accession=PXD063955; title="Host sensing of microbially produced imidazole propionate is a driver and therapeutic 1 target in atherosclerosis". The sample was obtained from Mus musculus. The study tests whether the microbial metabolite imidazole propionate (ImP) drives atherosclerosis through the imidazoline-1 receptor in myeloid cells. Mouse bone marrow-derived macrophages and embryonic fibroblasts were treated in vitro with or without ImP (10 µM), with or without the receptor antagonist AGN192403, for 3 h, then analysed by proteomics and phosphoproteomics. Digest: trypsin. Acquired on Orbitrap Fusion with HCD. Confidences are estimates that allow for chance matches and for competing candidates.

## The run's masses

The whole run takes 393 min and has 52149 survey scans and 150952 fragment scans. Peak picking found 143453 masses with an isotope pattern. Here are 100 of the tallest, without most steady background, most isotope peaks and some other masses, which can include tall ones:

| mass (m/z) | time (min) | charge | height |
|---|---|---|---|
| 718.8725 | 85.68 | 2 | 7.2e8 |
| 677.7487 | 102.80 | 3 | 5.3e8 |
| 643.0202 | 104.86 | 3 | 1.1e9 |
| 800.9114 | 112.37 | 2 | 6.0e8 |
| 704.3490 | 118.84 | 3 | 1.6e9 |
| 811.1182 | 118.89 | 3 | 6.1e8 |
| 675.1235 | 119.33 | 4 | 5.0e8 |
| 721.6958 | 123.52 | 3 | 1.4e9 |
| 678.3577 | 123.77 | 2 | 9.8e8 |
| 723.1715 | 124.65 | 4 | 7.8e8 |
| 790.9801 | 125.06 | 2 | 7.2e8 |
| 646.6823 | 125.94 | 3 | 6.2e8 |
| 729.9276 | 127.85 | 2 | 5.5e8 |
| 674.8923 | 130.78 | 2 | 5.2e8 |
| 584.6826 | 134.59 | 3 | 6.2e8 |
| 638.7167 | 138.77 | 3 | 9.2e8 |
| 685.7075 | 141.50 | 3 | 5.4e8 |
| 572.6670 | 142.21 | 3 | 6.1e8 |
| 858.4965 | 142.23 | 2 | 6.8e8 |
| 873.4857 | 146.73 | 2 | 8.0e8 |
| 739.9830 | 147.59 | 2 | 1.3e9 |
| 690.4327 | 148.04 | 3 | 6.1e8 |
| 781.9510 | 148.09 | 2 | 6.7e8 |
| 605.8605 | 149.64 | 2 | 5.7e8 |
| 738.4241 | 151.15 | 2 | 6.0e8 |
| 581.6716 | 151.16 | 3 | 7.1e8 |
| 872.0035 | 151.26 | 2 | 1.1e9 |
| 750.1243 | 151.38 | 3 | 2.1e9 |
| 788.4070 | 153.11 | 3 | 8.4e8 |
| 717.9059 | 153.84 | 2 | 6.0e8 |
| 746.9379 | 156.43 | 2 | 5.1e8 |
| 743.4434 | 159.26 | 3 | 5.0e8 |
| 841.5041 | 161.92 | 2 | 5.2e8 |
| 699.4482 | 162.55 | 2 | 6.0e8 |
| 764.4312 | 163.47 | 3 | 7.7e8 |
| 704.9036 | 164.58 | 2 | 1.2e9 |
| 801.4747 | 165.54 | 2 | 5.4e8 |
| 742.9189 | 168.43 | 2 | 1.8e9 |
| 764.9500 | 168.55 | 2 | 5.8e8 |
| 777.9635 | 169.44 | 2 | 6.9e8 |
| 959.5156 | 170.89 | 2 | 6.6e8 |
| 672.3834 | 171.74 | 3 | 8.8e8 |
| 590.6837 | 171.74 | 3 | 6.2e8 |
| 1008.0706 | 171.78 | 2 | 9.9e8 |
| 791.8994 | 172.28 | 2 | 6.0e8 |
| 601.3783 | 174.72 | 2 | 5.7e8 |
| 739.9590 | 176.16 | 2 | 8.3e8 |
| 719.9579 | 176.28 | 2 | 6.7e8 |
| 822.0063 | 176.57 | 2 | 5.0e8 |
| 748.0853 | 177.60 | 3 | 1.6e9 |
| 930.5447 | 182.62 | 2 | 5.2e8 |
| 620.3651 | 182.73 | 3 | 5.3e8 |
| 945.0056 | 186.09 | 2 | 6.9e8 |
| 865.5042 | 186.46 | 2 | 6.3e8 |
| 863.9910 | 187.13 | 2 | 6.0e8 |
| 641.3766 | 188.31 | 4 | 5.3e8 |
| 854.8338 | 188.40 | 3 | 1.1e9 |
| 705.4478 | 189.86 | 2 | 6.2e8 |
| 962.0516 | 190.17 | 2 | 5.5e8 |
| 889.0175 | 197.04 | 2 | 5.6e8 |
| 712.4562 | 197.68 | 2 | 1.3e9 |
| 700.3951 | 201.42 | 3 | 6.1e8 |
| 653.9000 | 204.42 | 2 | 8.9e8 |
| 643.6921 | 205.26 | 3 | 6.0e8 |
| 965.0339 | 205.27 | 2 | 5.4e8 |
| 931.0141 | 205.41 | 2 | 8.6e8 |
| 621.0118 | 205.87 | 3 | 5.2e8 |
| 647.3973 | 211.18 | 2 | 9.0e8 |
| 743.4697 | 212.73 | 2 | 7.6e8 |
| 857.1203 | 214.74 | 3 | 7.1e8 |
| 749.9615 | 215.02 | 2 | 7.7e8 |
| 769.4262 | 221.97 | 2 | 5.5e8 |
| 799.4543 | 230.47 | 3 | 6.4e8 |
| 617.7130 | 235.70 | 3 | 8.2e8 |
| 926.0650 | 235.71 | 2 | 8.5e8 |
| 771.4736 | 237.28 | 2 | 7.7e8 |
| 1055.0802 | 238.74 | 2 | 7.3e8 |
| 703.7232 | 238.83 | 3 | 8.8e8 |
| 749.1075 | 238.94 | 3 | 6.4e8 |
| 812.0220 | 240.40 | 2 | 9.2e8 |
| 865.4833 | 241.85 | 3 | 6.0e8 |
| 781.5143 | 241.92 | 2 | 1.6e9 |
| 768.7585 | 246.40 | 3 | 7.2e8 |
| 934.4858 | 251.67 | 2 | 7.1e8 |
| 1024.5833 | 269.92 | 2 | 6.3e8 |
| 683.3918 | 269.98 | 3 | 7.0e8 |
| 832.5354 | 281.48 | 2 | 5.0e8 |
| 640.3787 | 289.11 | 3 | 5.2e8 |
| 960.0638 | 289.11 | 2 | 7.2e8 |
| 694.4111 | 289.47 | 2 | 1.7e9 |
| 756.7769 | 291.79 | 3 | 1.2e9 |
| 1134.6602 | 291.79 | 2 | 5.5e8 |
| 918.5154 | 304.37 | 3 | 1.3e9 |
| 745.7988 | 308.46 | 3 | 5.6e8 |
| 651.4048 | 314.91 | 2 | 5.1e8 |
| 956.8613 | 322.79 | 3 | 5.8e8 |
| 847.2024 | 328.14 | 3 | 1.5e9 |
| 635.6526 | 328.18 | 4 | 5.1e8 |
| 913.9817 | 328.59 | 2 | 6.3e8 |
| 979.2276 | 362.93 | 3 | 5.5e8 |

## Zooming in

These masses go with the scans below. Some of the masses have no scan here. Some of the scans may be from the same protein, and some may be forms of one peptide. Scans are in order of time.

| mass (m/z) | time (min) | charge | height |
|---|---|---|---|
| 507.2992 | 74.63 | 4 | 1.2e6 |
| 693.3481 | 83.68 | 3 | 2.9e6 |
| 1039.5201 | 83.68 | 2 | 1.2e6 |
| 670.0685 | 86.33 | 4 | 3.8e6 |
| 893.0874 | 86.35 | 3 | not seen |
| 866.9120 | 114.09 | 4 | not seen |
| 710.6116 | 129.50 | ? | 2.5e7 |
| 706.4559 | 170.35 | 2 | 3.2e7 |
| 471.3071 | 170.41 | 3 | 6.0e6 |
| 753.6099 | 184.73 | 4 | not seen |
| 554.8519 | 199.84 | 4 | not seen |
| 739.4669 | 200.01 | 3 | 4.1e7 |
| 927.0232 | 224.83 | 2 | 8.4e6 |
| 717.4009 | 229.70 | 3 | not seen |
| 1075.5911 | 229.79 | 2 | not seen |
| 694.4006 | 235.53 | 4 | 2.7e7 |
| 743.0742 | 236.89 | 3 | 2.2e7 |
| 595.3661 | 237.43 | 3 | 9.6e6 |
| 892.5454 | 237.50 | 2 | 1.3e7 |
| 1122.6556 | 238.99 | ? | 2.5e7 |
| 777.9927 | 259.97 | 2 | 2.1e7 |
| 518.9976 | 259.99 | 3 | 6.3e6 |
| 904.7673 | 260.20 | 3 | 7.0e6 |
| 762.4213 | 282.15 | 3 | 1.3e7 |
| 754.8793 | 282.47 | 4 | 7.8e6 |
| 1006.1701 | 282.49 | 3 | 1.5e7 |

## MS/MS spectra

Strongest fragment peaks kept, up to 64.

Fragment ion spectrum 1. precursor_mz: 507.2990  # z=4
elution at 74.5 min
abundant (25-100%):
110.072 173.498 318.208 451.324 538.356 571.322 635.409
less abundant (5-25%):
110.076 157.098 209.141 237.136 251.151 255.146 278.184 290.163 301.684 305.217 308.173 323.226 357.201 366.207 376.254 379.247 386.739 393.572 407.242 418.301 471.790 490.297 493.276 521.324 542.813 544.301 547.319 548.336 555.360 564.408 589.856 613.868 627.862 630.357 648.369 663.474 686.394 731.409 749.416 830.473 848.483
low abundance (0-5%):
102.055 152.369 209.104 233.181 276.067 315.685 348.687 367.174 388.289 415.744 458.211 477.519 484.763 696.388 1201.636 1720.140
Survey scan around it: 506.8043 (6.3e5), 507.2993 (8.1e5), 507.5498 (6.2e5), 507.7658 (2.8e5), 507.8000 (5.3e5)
Matched peaks: 110.072 immonium H, 157.098 int. VG, 209.141 int. VH-28, 237.136 int. VH, 251.151 int. IH, 305.217 cleaved tag, 308.173 int. GIH, 318.208 y3^2, 376.254 b1, 386.739 y4^2, 393.572 y8^3, 407.242 int. HVGI, 451.324 y1, 471.790 y6^2, 484.763 b7-17^2, 490.297 b2, 493.276 b7^2, 521.324 y7^2, 538.356 y2, 542.813 b8^2, 547.319 b3, 571.322 b9^2, 589.856 y8^2, 627.862 b10^2, 630.357 b4-18, 635.409 y3, 648.369 b4, 696.388 b11^2, 731.409 b5-18, 749.416 b5, 830.473 b6-18, 848.483 b6
Candidates:
- (+304.21)-ANGTTVHVGIHPSK(+304.21), almost certain, 99%
From: Large ribosomal subunit protein uL24 (Rpl26, P61255)

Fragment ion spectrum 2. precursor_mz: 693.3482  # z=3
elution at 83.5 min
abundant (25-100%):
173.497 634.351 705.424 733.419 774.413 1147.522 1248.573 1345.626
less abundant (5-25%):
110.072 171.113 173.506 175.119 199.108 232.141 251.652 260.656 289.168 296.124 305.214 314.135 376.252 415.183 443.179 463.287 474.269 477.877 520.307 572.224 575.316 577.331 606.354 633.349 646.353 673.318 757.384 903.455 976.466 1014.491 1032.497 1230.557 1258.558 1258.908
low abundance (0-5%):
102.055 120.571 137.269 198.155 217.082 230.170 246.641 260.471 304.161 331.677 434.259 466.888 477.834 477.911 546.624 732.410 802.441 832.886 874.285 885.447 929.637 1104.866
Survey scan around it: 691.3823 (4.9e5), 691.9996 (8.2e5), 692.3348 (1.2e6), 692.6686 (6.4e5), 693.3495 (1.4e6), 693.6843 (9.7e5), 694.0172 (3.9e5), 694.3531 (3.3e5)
Matched peaks: 102.055 immonium E, 171.113 int. GL, 175.119 y1, 199.108 int. PT, 217.082 int. TD, 296.124 int. PTD-18, 304.161 y2, 305.214 cleaved tag, 314.135 int. PTD, 376.252 b1, 443.179 int. PTDE, 463.287 b2, 474.269 y4, 520.307 b3, 572.224 int. PTDEE, 575.316 y5, 577.331 b4, 606.354 a5, 634.351 b5, 646.353 y6, 673.318 y12^2, 705.424 a6, 733.419 b6, 757.384 y7-17, 774.413 y7, 885.447 y8-18, 903.455 y8, 1014.491 y9-18, 1032.497 y9, 1147.522 y10, 1230.557 y11-18, 1248.573 y11, 1345.626 y12
Candidates:
- (+304.21)-ASGGGVPTDEEQATGLER, almost certain, 99%
From: Cytochrome c oxidase subunit 5B, mitochondrial (Cox5b, P19536)

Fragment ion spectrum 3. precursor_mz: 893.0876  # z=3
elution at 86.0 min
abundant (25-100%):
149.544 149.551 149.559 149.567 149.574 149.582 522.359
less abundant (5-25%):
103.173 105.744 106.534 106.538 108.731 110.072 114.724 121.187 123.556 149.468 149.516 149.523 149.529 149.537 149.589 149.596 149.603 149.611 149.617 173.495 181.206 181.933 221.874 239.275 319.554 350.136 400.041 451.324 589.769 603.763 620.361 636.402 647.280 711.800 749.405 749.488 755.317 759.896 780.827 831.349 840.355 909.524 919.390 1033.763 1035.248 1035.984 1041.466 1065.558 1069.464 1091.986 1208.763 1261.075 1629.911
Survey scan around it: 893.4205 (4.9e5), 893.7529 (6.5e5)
Matched peaks: 110.072 immonium H, 451.324 y1, 522.359 y2, 603.763 b7^2, 620.361 b3, 636.402 y3, 647.280 b8^2, 711.800 b9^2, 749.405 b4, 749.488 y4, 755.317 b10^2, 840.355 b12-18^2, 909.524 y5, 1041.466 a6, 1069.464 b6
Candidates:
- (+304.21)-SLDEC(+57.02)C(+57.02)HSESSTAC(+57.02)LNAK(+304.21), almost certain, 99%
From: Vitamin D-binding protein (GC, Q3MHN5, Bos taurus), a common contaminant

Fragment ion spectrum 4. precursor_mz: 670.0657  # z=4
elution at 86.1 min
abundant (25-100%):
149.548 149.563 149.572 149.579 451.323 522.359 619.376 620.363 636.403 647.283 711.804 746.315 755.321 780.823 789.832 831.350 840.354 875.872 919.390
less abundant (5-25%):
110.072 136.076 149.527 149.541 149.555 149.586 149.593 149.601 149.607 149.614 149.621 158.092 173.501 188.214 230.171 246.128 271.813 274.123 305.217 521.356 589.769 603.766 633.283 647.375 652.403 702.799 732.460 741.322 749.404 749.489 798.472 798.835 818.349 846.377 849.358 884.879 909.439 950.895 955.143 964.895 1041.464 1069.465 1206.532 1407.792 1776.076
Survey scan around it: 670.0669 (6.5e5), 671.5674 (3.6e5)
The same neutral mass as scan 3, at another charge and at about the same time. The peaks in common include that scan's b7^2, b8^2, b9^2, b10^2, y1, y2, y3 and y4.
Matched peaks: 110.072 immonium H, 246.128 int. C(+57.02)L-28, 274.123 int. C(+57.02)L, 305.217 cleaved tag, 451.323 y1, 522.359 y2, 603.766 b7^2, 619.376 y3-17, 620.363 b3, 636.403 y3, 647.283 b8^2, 702.799 b9-18^2, 711.804 b9^2, 732.460 y4-17, 746.315 b10-18^2, 749.404 b4, 749.489 y4, 755.321 b10^2, 789.832 b11-18^2, 798.835 b11^2, 840.354 b12-18^2, 849.358 b12^2, 875.872 b13-18^2, 884.879 b13^2, 909.439 b5, 964.895 b14^2, 1069.465 b6, 1206.532 b7
Candidates:
- (+304.21)-SLDEC(+57.02)C(+57.02)HSESSTAC(+57.02)LNAK(+304.21), highly likely, 90%
From: Vitamin D-binding protein (GC, Q3MHN5, Bos taurus), a common contaminant

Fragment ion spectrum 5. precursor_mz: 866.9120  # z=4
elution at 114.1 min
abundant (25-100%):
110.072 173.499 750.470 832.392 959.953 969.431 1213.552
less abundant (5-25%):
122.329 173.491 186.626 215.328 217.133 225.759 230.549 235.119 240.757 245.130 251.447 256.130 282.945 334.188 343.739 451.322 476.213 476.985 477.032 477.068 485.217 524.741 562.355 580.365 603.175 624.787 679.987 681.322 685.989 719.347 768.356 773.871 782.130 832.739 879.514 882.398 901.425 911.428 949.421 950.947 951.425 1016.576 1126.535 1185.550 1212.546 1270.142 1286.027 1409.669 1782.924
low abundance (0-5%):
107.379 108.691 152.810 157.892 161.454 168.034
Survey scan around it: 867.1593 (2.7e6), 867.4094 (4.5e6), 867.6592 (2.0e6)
Matched peaks: 110.072 immonium H, 217.133 int. PF-28, 235.119 int. HP, 245.130 int. PF, 256.130 int. PGT, 334.188 int. PVH, 451.322 y1, 562.355 y2-18, 580.365 y2, 681.322 b3, 685.989 y15^3, 719.347 y9^2, 750.470 y4, 768.356 b4, 773.871 b11^2, 832.392 y11^2, 832.739 y19^3, 879.514 y5, 882.398 b5, 901.425 b14^2, 911.428 y13^2, 950.947 y14-18^2, 951.425 b6-18, 959.953 y14^2, 969.431 b6, 1016.576 y6, 1126.535 y17^2, 1185.550 a8, 1213.552 b8, 1409.669 b10
Candidates:
- (+304.21)-SC(+57.02)ESNSPFPVHPGTPEC(+57.02)C(+57.02)THEGLEK(+304.21), almost certain, 99%
From: Vitamin D-binding protein (GC, Q3MHN5, Bos taurus), a common contaminant

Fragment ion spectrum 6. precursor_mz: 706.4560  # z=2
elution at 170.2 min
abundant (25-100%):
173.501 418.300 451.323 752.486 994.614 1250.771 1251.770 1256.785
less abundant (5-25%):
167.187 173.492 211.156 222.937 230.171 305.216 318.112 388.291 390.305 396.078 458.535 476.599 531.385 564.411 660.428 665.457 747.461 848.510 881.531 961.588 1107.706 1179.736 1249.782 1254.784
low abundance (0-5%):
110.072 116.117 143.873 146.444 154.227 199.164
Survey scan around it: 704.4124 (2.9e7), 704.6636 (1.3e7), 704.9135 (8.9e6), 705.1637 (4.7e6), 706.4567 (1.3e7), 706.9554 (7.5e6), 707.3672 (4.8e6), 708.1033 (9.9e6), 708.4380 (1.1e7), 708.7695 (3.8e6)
Matched peaks: 305.216 cleaved tag, 390.305 a1, 418.300 b1, 451.323 y1, 531.385 b2, 564.411 y2, 660.428 b3, 665.457 y3, 747.461 b4, 752.486 y4, 848.510 b5, 881.531 y5, 961.588 b6, 994.614 y6
Candidates:
- (+304.21)-ILESTLK(+304.21), almost certain, 99%
From: Vitamin D-binding protein (GC, Q3MHN5, Bos taurus), a common contaminant

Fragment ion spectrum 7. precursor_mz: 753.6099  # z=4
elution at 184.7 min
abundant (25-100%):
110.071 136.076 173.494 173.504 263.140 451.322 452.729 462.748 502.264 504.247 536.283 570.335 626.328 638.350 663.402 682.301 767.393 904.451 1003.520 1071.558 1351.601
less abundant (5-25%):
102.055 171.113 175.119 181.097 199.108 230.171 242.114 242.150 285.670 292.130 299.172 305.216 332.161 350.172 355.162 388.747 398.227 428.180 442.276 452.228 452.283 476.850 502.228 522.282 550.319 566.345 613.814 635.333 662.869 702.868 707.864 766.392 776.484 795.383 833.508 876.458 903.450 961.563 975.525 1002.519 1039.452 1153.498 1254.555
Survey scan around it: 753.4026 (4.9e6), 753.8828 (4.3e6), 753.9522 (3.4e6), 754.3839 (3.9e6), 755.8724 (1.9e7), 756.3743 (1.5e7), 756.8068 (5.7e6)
Matched peaks: 102.055 immonium E, 110.071 immonium H, 136.076 immonium Y, 175.119 y1, 285.670 b2^2, 305.216 cleaved tag, 355.162 int. PQE, 398.227 b4^2, 428.180 int. PTND, 442.276 b1, 462.748 b5^2, 536.283 b6^2, 570.335 b2, 626.328 b8-18^2, 635.333 b8^2, 682.301 y5, 707.864 b9-18^2, 795.383 y6, 1039.452 y8, 1071.558 b6, 1153.498 y9, 1254.555 y10, 1351.601 y11
Candidates:
- (+304.21)-HQPQEFPTYVEPTNDEIC(+57.02)EAFR, almost certain, 99%
From: Vitamin D-binding protein (GC, Q3MHN5, Bos taurus), a common contaminant

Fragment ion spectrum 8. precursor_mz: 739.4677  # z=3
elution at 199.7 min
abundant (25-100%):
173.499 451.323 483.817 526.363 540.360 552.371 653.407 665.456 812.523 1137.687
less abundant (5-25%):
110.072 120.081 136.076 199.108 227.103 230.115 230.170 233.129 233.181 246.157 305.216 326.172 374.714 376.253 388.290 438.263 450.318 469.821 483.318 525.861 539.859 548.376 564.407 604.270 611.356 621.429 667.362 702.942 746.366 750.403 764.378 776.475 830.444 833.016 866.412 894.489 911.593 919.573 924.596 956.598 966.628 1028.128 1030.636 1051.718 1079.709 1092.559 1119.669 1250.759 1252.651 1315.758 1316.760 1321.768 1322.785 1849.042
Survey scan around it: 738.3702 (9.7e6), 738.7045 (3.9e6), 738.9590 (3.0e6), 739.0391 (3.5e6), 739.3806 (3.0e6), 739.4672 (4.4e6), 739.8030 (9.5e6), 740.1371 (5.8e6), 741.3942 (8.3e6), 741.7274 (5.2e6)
Matched peaks: 120.081 immonium F, 199.108 int. PE-28, 227.103 int. PE, 230.115 int. TQ, 305.216 cleaved tag, 326.172 int. PEV, 451.323 y1, 483.817 b3^2, 540.360 b4^2, 552.371 y2, 653.407 b6^2, 665.456 y3, 702.942 b7^2, 776.475 b8^2, 812.523 y4, 833.016 b9^2, 911.593 y5, 966.628 b3, 1051.718 a4, 1079.709 b4, 1119.669 y7-18, 1137.687 y7
Candidates:
- (+304.21)-K(+304.21)TQIPEVFLTK(+304.21), almost certain, 99%
From: Vitamin D-binding protein (GC, Q3MHN5, Bos taurus), a common contaminant

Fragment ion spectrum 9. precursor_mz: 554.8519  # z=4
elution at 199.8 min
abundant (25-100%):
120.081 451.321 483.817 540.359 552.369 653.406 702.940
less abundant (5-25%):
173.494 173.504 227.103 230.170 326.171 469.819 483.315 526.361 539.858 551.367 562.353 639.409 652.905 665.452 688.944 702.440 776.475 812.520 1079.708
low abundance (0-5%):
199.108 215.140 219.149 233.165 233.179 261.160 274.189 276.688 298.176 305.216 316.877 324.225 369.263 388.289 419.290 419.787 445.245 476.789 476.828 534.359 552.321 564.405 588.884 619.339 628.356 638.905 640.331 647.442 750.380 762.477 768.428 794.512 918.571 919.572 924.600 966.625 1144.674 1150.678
The same neutral mass as scan 8, in a different charge state and at about the same time. Recurring here: scan 8's b4^2, b6^2, b7^2, b8^2, y1, y2, y3 and y4.
Matched peaks: 120.081 immonium F, 199.108 int. PE-28, 215.140 int. LT, 227.103 int. PE, 233.165 int. FL-28, 261.160 int. FL, 276.688 y2^2, 305.216 cleaved tag, 324.225 y3-18^2, 326.171 int. PEV, 369.263 b1^2, 419.787 b2^2, 451.321 y1, 483.817 b3^2, 534.359 y2-18, 540.359 b4^2, 552.369 y2, 588.884 b5^2, 647.442 y3-18, 653.406 b6^2, 665.452 y3, 702.940 b7^2, 776.475 b8^2, 794.512 y4-18, 812.520 y4, 966.625 b3, 1079.708 b4
Candidates:
- (+304.21)-K(+304.21)TQIPEVFLTK(+304.21), almost certain, 99%
From: Vitamin D-binding protein (GC, Q3MHN5, Bos taurus), a common contaminant

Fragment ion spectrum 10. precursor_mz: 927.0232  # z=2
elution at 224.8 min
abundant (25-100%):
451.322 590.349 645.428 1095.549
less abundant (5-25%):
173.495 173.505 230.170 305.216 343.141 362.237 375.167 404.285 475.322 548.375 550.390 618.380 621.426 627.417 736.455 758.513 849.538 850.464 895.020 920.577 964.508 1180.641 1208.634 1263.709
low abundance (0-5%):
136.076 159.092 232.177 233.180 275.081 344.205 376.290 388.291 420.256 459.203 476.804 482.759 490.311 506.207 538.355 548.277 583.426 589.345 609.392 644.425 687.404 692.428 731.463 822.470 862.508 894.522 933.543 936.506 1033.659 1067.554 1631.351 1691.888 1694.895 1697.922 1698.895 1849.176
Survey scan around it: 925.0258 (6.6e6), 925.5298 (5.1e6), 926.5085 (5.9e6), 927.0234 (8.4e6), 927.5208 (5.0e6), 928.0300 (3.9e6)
Matched peaks: 136.076 immonium Y, 305.216 cleaved tag, 362.237 b1, 375.167 int. PYN, 451.322 y1, 475.322 b2, 506.207 int. PYNM, 548.375 y2, 590.349 b3, 627.417 y3-18, 645.428 y3, 687.404 b4, 758.513 y4, 822.470 a5, 850.464 b5, 964.508 b6, 1067.554 a7, 1095.549 b7, 1180.641 a8, 1208.634 b8, 1263.709 y8
Candidates:
- (+304.21)-GLDPYNMLPPK(+304.21), highly likely, 90%
From: Cytochrome c oxidase subunit 5B, mitochondrial (Cox5b, P19536)

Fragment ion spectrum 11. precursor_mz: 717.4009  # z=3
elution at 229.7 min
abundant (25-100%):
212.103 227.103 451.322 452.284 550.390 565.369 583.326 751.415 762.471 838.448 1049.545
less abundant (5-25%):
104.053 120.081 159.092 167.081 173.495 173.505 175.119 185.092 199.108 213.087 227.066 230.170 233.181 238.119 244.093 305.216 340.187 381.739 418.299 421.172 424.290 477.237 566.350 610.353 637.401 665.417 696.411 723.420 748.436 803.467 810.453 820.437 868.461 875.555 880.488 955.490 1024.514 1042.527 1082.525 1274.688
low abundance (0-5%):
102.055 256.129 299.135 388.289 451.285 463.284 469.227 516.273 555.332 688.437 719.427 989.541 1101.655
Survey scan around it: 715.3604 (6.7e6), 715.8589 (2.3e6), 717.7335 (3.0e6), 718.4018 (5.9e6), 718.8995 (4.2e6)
Matched peaks: 102.055 immonium E, 104.053 immonium M, 120.081 immonium F, 167.081 int. SP-18, 185.092 int. SP, 199.108 int. PE-28, 212.103 int. PN, 213.087 int. PD, 227.103 int. PE, 238.119 int. PAS-18, 256.129 int. PAS, 299.135 int. SPN, 305.216 cleaved tag, 340.187 int. PEL, 381.739 y4^2, 424.290 a1, 451.322 y1, 452.284 b1, 550.390 y2, 555.332 a2, 583.326 b2, 665.417 y3, 723.420 a4, 751.415 b4, 762.471 y4, 810.453 a5, 820.437 b5-18, 838.448 b5, 875.555 y5, 1049.545 b7, 1101.655 y7
Candidates:
- (+304.21)-FMPASPNPELPDVK(+304.21), almost certain, 99%
From: Vitamin D-binding protein (GC, Q3MHN5, Bos taurus), a common contaminant

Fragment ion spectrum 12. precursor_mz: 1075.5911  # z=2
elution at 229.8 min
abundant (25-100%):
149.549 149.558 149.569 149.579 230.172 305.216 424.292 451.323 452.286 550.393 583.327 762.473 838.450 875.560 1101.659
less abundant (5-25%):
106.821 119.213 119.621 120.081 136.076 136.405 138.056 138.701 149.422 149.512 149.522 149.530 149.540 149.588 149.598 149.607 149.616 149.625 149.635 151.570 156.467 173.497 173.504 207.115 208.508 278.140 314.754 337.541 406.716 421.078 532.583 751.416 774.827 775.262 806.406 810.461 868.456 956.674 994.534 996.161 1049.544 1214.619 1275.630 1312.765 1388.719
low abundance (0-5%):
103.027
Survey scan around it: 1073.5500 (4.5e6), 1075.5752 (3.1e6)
The same neutral mass as scan 11, in a different charge state and at about the same time. The peaks in common include that scan's b4, b5, b7, y1, y2, y4, y5 and y7.
Matched peaks: 120.081 immonium F, 305.216 cleaved tag, 424.292 a1, 451.323 y1, 452.286 b1, 550.393 y2, 583.327 b2, 751.416 b4, 762.473 y4, 810.461 a5, 838.450 b5, 875.560 y5, 1049.544 b7, 1101.659 y7, 1275.630 b9, 1312.765 y9, 1388.719 b10
Candidates:
- (+304.21)-FMPASPNPELPDVK(+304.21), almost certain, 99%
From: Vitamin D-binding protein (GC, Q3MHN5, Bos taurus), a common contaminant

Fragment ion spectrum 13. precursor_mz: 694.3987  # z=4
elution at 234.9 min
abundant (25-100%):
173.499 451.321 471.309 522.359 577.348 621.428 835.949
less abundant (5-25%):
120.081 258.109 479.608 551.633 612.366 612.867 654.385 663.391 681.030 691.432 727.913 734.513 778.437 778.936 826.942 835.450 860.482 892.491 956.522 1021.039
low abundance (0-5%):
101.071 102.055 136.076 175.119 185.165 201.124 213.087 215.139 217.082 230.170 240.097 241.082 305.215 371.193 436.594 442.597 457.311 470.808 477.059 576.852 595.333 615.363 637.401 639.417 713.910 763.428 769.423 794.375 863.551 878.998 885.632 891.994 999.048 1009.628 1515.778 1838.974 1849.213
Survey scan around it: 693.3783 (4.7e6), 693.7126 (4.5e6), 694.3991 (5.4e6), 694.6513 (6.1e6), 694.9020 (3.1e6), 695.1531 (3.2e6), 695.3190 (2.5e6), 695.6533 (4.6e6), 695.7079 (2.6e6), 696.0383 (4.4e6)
Matched peaks: 101.071 immonium Q, 102.055 immonium E, 120.081 immonium F, 213.087 int. PD, 217.082 int. TD, 240.097 int. QE-18, 258.109 int. QE, 305.215 cleaved tag, 371.193 int. LQE, 451.321 y1, 471.309 b3^2, 522.359 y2, 577.348 b5^2, 612.867 b6^2, 621.428 y3, 654.385 b7-18^2, 663.391 b7^2, 727.913 b8^2, 734.513 y4, 778.437 b9^2, 778.936 b9^2 13C, 826.942 b10-18^2, 835.949 b10^2, 863.551 y5, 892.491 b11^2, 956.522 b12^2, 1021.039 b13^2
Candidates:
- (+304.21)-GK(+304.21)FPDATETDLQELVAK(+304.21), almost certain, 99%
From: Vitamin D-binding protein (GC, Q3MHN5, Bos taurus), a common contaminant

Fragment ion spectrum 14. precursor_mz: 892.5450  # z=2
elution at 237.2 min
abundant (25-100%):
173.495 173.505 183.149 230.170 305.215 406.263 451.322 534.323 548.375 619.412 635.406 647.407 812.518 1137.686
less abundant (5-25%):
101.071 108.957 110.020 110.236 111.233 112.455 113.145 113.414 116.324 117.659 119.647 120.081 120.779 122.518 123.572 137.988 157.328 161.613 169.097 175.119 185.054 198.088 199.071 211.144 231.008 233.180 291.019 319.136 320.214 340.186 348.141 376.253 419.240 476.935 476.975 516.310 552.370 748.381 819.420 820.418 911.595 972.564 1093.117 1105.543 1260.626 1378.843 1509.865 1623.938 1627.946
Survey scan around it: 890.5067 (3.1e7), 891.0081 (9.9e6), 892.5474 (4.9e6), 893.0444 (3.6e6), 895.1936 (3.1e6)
Against scan 9, this peptide measures about 432.30 Da lighter. Recurring here: that scan's y1, y2 and y4. Shifted by that mass: that scan's b3 to 534.323 (b2 here), b4 to 647.407 (b3 here).
Matched peaks: 101.071 immonium Q, 120.081 immonium F, 305.215 cleaved tag, 340.186 int. IPE, 406.263 b1, 451.322 y1, 516.310 b2-18, 534.323 b2, 552.370 y2, 619.412 a3, 647.407 b3, 812.518 y4, 911.595 y5, 972.564 b6, 1137.686 y7, 1378.843 y9
Candidates:
- (+304.21)-TQIPEVFLTK(+304.21), almost certain, 99%
From: Vitamin D-binding protein (GC, Q3MHN5, Bos taurus), a common contaminant

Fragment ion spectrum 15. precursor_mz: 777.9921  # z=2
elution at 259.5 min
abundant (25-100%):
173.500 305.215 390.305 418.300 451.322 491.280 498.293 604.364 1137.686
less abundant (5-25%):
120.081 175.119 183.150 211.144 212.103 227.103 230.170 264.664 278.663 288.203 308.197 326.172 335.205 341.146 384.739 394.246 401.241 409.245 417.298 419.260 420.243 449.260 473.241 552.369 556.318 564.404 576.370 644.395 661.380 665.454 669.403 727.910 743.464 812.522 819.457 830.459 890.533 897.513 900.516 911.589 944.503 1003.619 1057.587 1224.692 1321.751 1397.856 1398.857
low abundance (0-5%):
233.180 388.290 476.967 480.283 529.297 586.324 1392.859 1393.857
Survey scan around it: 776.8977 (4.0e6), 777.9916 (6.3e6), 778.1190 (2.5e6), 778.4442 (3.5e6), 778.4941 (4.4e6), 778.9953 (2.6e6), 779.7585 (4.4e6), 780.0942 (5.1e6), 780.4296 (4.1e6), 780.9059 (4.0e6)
Against scan 14, the neutral mass is about 229.11 Da lighter. The peaks in common include that scan's y1, y2, y4, y5 and y7. Moved by the same mass: that scan's b3 to 418.300 (b1 here), b6 to 743.464 (b4 here).
Matched peaks: 120.081 immonium F, 305.215 cleaved tag, 326.172 int. PEV, 390.305 a1, 418.300 b1, 451.322 y1, 473.241 int. PEVF, 552.369 y2, 586.324 int. PEVFL, 644.395 b3, 665.454 y3, 743.464 b4, 812.522 y4, 890.533 b5, 911.589 y5, 1003.619 b6, 1137.686 y7
Candidates:
- (+304.21)-IPEVFLTK(+304.21), almost certain, 99%
From: Vitamin D-binding protein (GC, Q3MHN5, Bos taurus), a common contaminant

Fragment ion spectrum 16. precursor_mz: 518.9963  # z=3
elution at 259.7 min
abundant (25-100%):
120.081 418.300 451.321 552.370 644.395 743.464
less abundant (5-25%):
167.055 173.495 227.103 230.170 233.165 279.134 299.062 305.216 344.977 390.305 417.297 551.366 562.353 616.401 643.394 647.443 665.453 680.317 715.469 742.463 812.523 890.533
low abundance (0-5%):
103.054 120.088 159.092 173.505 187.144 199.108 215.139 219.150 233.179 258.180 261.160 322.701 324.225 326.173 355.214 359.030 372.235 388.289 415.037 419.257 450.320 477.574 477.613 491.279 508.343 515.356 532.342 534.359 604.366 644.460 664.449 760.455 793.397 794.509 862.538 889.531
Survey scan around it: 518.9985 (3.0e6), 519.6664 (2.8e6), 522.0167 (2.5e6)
The same neutral mass as scan 15, in a different charge state and at about the same time. Shared peaks include that scan's b1, b3, b4, b5, y1, y2, y3 and y4.
Matched peaks: 120.081 immonium F, 187.144 int. LT-28, 199.108 int. PE-28, 215.139 int. LT, 227.103 int. PE, 233.165 int. FL-28, 261.160 int. FL, 305.216 cleaved tag, 324.225 y3-18^2, 326.173 int. PEV, 390.305 a1, 418.300 b1, 451.321 y1, 515.356 b2, 534.359 y2-18, 552.370 y2, 616.401 a3, 644.395 b3, 647.443 y3-18, 665.453 y3, 715.469 a4, 743.464 b4, 794.509 y4-18, 812.523 y4, 862.538 a5, 890.533 b5
Candidates:
- (+304.21)-IPEVFLTK(+304.21), almost certain, 99%
From: Vitamin D-binding protein (GC, Q3MHN5, Bos taurus), a common contaminant

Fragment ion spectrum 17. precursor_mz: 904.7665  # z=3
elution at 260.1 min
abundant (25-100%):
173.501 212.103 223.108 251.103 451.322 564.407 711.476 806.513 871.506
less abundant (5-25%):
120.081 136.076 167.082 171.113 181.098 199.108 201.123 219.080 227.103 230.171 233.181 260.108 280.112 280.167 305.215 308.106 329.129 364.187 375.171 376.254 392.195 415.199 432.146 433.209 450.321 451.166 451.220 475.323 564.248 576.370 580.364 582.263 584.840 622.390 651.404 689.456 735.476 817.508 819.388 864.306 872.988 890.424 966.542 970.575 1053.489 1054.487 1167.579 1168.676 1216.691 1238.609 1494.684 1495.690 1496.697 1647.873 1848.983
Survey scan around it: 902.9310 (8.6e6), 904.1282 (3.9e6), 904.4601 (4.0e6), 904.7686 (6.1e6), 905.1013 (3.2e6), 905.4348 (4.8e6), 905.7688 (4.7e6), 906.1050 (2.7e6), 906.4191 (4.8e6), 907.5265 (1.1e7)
Matched peaks: 120.081 immonium F, 136.076 immonium Y, 171.113 int. PT-28, 181.098 int. PT-18, 199.108 int. PT, 201.123 int. LS, 212.103 int. PN, 219.080 int. SM, 223.108 a2, 251.103 b2, 260.108 int. VC(+57.02), 280.112 int. C(+57.02)F-28, 305.215 cleaved tag, 308.106 int. C(+57.02)F, 364.187 b3, 375.171 int. SMVG, 433.209 b4-18, 451.220 b4, 451.322 y1, 564.248 b5-18, 564.407 y2, 582.263 b5, 584.840 y7^2, 711.476 y3, 871.506 y4, 970.575 y5, 1168.676 y7
Candidates:
- SYLSMVGSC(+57.02)C(+57.02)TSPNPTVC(+57.02)FLK(+304.21), almost certain, 99%
From: Vitamin D-binding protein (GC, Q3MHN5, Bos taurus), a common contaminant

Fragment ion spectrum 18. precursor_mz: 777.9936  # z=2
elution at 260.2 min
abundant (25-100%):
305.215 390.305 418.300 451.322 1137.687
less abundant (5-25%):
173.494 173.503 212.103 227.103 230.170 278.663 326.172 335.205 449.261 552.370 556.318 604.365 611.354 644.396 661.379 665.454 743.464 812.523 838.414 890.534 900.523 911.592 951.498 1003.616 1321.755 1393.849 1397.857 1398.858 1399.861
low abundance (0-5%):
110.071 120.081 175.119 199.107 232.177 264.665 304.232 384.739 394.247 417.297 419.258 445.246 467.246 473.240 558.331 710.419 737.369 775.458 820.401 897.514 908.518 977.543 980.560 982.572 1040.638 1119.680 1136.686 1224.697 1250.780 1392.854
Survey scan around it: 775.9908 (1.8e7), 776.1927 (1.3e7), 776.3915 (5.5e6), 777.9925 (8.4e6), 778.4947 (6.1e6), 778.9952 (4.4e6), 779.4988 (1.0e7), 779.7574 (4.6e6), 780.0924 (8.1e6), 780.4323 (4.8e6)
Same precursor as scan 15. Shared peaks include that scan's b5, b6, y1, y2, y3, y4, y5 and y7.
Matched peaks: 120.081 immonium F, 199.107 int. PE-28, 227.103 int. PE, 305.215 cleaved tag, 326.172 int. PEV, 390.305 a1, 418.300 b1, 451.322 y1, 473.240 int. PEVF, 552.370 y2, 644.396 b3, 665.454 y3, 743.464 b4, 812.523 y4, 890.534 b5, 911.592 y5, 1003.616 b6, 1040.638 y6, 1119.680 y7-18, 1137.687 y7
Candidates:
- (+304.21)-IPEVFLTK(+304.21), almost certain, 99%
From: Vitamin D-binding protein (GC, Q3MHN5, Bos taurus), a common contaminant

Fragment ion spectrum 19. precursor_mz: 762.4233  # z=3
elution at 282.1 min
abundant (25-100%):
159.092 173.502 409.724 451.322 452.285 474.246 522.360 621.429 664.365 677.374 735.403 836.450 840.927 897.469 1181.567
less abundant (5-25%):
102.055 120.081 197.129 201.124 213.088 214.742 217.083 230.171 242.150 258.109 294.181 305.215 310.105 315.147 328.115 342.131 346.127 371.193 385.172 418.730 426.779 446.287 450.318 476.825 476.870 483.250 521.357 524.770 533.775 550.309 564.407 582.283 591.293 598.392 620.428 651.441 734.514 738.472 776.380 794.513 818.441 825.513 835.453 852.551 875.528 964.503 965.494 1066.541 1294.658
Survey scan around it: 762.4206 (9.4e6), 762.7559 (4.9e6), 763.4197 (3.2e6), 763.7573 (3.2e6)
Compared with scan 13, this peptide measures about 489.32 Da lighter. The peaks in common include scan 13's y1, y2, y3 and y4.
Matched peaks: 102.055 immonium E, 120.081 immonium F, 213.088 int. PD, 217.083 int. TD, 242.150 int. LQ, 258.109 int. QE, 305.215 cleaved tag, 328.115 int. ETD-18, 346.127 int. ETD, 371.193 int. LQE, 385.172 int. PDAT, 451.322 y1, 452.285 b1, 522.360 y2, 621.429 y3, 664.365 b3, 734.514 y4, 735.403 b4, 818.441 b5-18, 836.450 b5, 965.494 b6, 1066.541 b7, 1181.567 b8, 1294.658 b9
Candidates:
- (+304.21)-FPDATETDLQELVAK(+304.21), almost certain, 99%
From: Vitamin D-binding protein (GC, Q3MHN5, Bos taurus), a common contaminant

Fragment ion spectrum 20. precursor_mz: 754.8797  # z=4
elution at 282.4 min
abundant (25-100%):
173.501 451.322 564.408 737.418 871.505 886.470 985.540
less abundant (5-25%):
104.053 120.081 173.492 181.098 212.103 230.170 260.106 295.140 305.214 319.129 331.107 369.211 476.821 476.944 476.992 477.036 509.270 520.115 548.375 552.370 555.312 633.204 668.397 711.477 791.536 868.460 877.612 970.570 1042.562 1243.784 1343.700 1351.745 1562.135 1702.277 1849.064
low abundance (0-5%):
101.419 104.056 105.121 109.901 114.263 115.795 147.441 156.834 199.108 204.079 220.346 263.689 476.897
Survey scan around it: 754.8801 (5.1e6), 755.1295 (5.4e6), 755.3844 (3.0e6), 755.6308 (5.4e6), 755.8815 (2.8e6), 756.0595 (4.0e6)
Relative to scan 17, the neutral mass is about 304.21 Da heavier. Shared peaks include scan 17's y1, y2, y3, y4 and y5. Shifted by that mass: scan 17's b2 to 555.312, b3 to 668.397, b5 to 886.470.
Matched peaks: 104.053 immonium M, 120.081 immonium F, 181.098 int. PT-18, 199.108 int. PT, 212.103 int. PN, 260.106 int. VC(+57.02), 305.214 cleaved tag, 451.322 y1, 555.312 b2, 564.408 y2, 668.397 b3, 711.477 y3, 737.418 b4-18, 868.460 b5-18, 871.505 y4, 886.470 b5, 970.570 y5, 985.540 b6, 1042.562 b7
Candidates:
- (+304.21)-SYLSMVGSC(+57.02)C(+57.02)TSPNPTVC(+57.02)FLK(+304.21), almost certain, 99%
From: Vitamin D-binding protein (GC, Q3MHN5, Bos taurus), a common contaminant

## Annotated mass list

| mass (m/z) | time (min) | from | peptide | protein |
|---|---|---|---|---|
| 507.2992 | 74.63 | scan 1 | (+304.21)-ANGTTVHVGIHPSK(+304.21) | Rpl26 |
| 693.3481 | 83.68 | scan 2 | (+304.21)-ASGGGVPTDEEQATGLER | Cox5b |
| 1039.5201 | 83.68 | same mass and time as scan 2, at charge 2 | (+304.21)-ASGGGVPTDEEQATGLER | Cox5b |
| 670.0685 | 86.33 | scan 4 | (+304.21)-SLDEC(+57.02)C(+57.02)HSESSTAC(+57.02)LNAK(+304.21) | GC of Bos taurus, a contaminant |
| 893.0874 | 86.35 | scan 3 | (+304.21)-SLDEC(+57.02)C(+57.02)HSESSTAC(+57.02)LNAK(+304.21) | GC of Bos taurus, a contaminant |
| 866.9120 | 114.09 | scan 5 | (+304.21)-SC(+57.02)ESNSPFPVHPGTPEC(+57.02)C(+57.02)THEGLEK(+304.21) | GC of Bos taurus, a contaminant |
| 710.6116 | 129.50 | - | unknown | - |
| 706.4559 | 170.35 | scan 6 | (+304.21)-ILESTLK(+304.21) | GC of Bos taurus, a contaminant |
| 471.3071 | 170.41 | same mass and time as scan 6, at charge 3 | (+304.21)-ILESTLK(+304.21) | GC of Bos taurus, a contaminant |
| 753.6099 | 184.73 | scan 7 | (+304.21)-HQPQEFPTYVEPTNDEIC(+57.02)EAFR | GC of Bos taurus, a contaminant |
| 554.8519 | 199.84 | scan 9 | (+304.21)-K(+304.21)TQIPEVFLTK(+304.21) | GC of Bos taurus, a contaminant |
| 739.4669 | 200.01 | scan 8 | (+304.21)-K(+304.21)TQIPEVFLTK(+304.21) | GC of Bos taurus, a contaminant |
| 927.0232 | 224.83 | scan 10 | (+304.21)-GLDPYNMLPPK(+304.21) | Cox5b |
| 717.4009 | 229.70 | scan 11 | (+304.21)-FMPASPNPELPDVK(+304.21) | GC of Bos taurus, a contaminant |
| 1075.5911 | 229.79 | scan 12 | (+304.21)-FMPASPNPELPDVK(+304.21) | GC of Bos taurus, a contaminant |
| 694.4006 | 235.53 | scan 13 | (+304.21)-GK(+304.21)FPDATETDLQELVAK(+304.21) | GC of Bos taurus, a contaminant |
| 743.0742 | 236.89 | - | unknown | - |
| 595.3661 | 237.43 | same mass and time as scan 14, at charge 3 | (+304.21)-TQIPEVFLTK(+304.21) | GC of Bos taurus, a contaminant |
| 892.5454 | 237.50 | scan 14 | (+304.21)-TQIPEVFLTK(+304.21) | GC of Bos taurus, a contaminant |
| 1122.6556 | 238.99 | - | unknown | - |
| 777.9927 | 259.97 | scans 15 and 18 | (+304.21)-IPEVFLTK(+304.21) | GC of Bos taurus, a contaminant |
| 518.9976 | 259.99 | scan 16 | (+304.21)-IPEVFLTK(+304.21) | GC of Bos taurus, a contaminant |
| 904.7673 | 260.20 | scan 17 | SYLSMVGSC(+57.02)C(+57.02)TSPNPTVC(+57.02)FLK(+304.21) | GC of Bos taurus, a contaminant |
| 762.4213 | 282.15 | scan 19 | (+304.21)-FPDATETDLQELVAK(+304.21) | GC of Bos taurus, a contaminant |
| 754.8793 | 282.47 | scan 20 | (+304.21)-SYLSMVGSC(+57.02)C(+57.02)TSPNPTVC(+57.02)FLK(+304.21) | GC of Bos taurus, a contaminant |
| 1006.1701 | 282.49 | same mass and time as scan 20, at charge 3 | (+304.21)-SYLSMVGSC(+57.02)C(+57.02)TSPNPTVC(+57.02)FLK(+304.21) | GC of Bos taurus, a contaminant |

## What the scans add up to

- Scans 2 and 10: 2 peptides of Cytochrome c oxidase subunit 5B, mitochondrial (Cox5b, P19536). These scans cover residues 31-48 and 57-67 of its 128 residues.
- Scans 3, 4, 5, 6, 7, 8, 9, 11, 12, 13, 14, 15, 16, 17, 18, 19 and 20: 11 peptides of Vitamin D-binding protein (GC, Q3MHN5, Bos taurus), a common contaminant. These scans cover residues 95-119, 128-149, 181-201, 313-326, 352-387 and 427-443 of its 474 residues.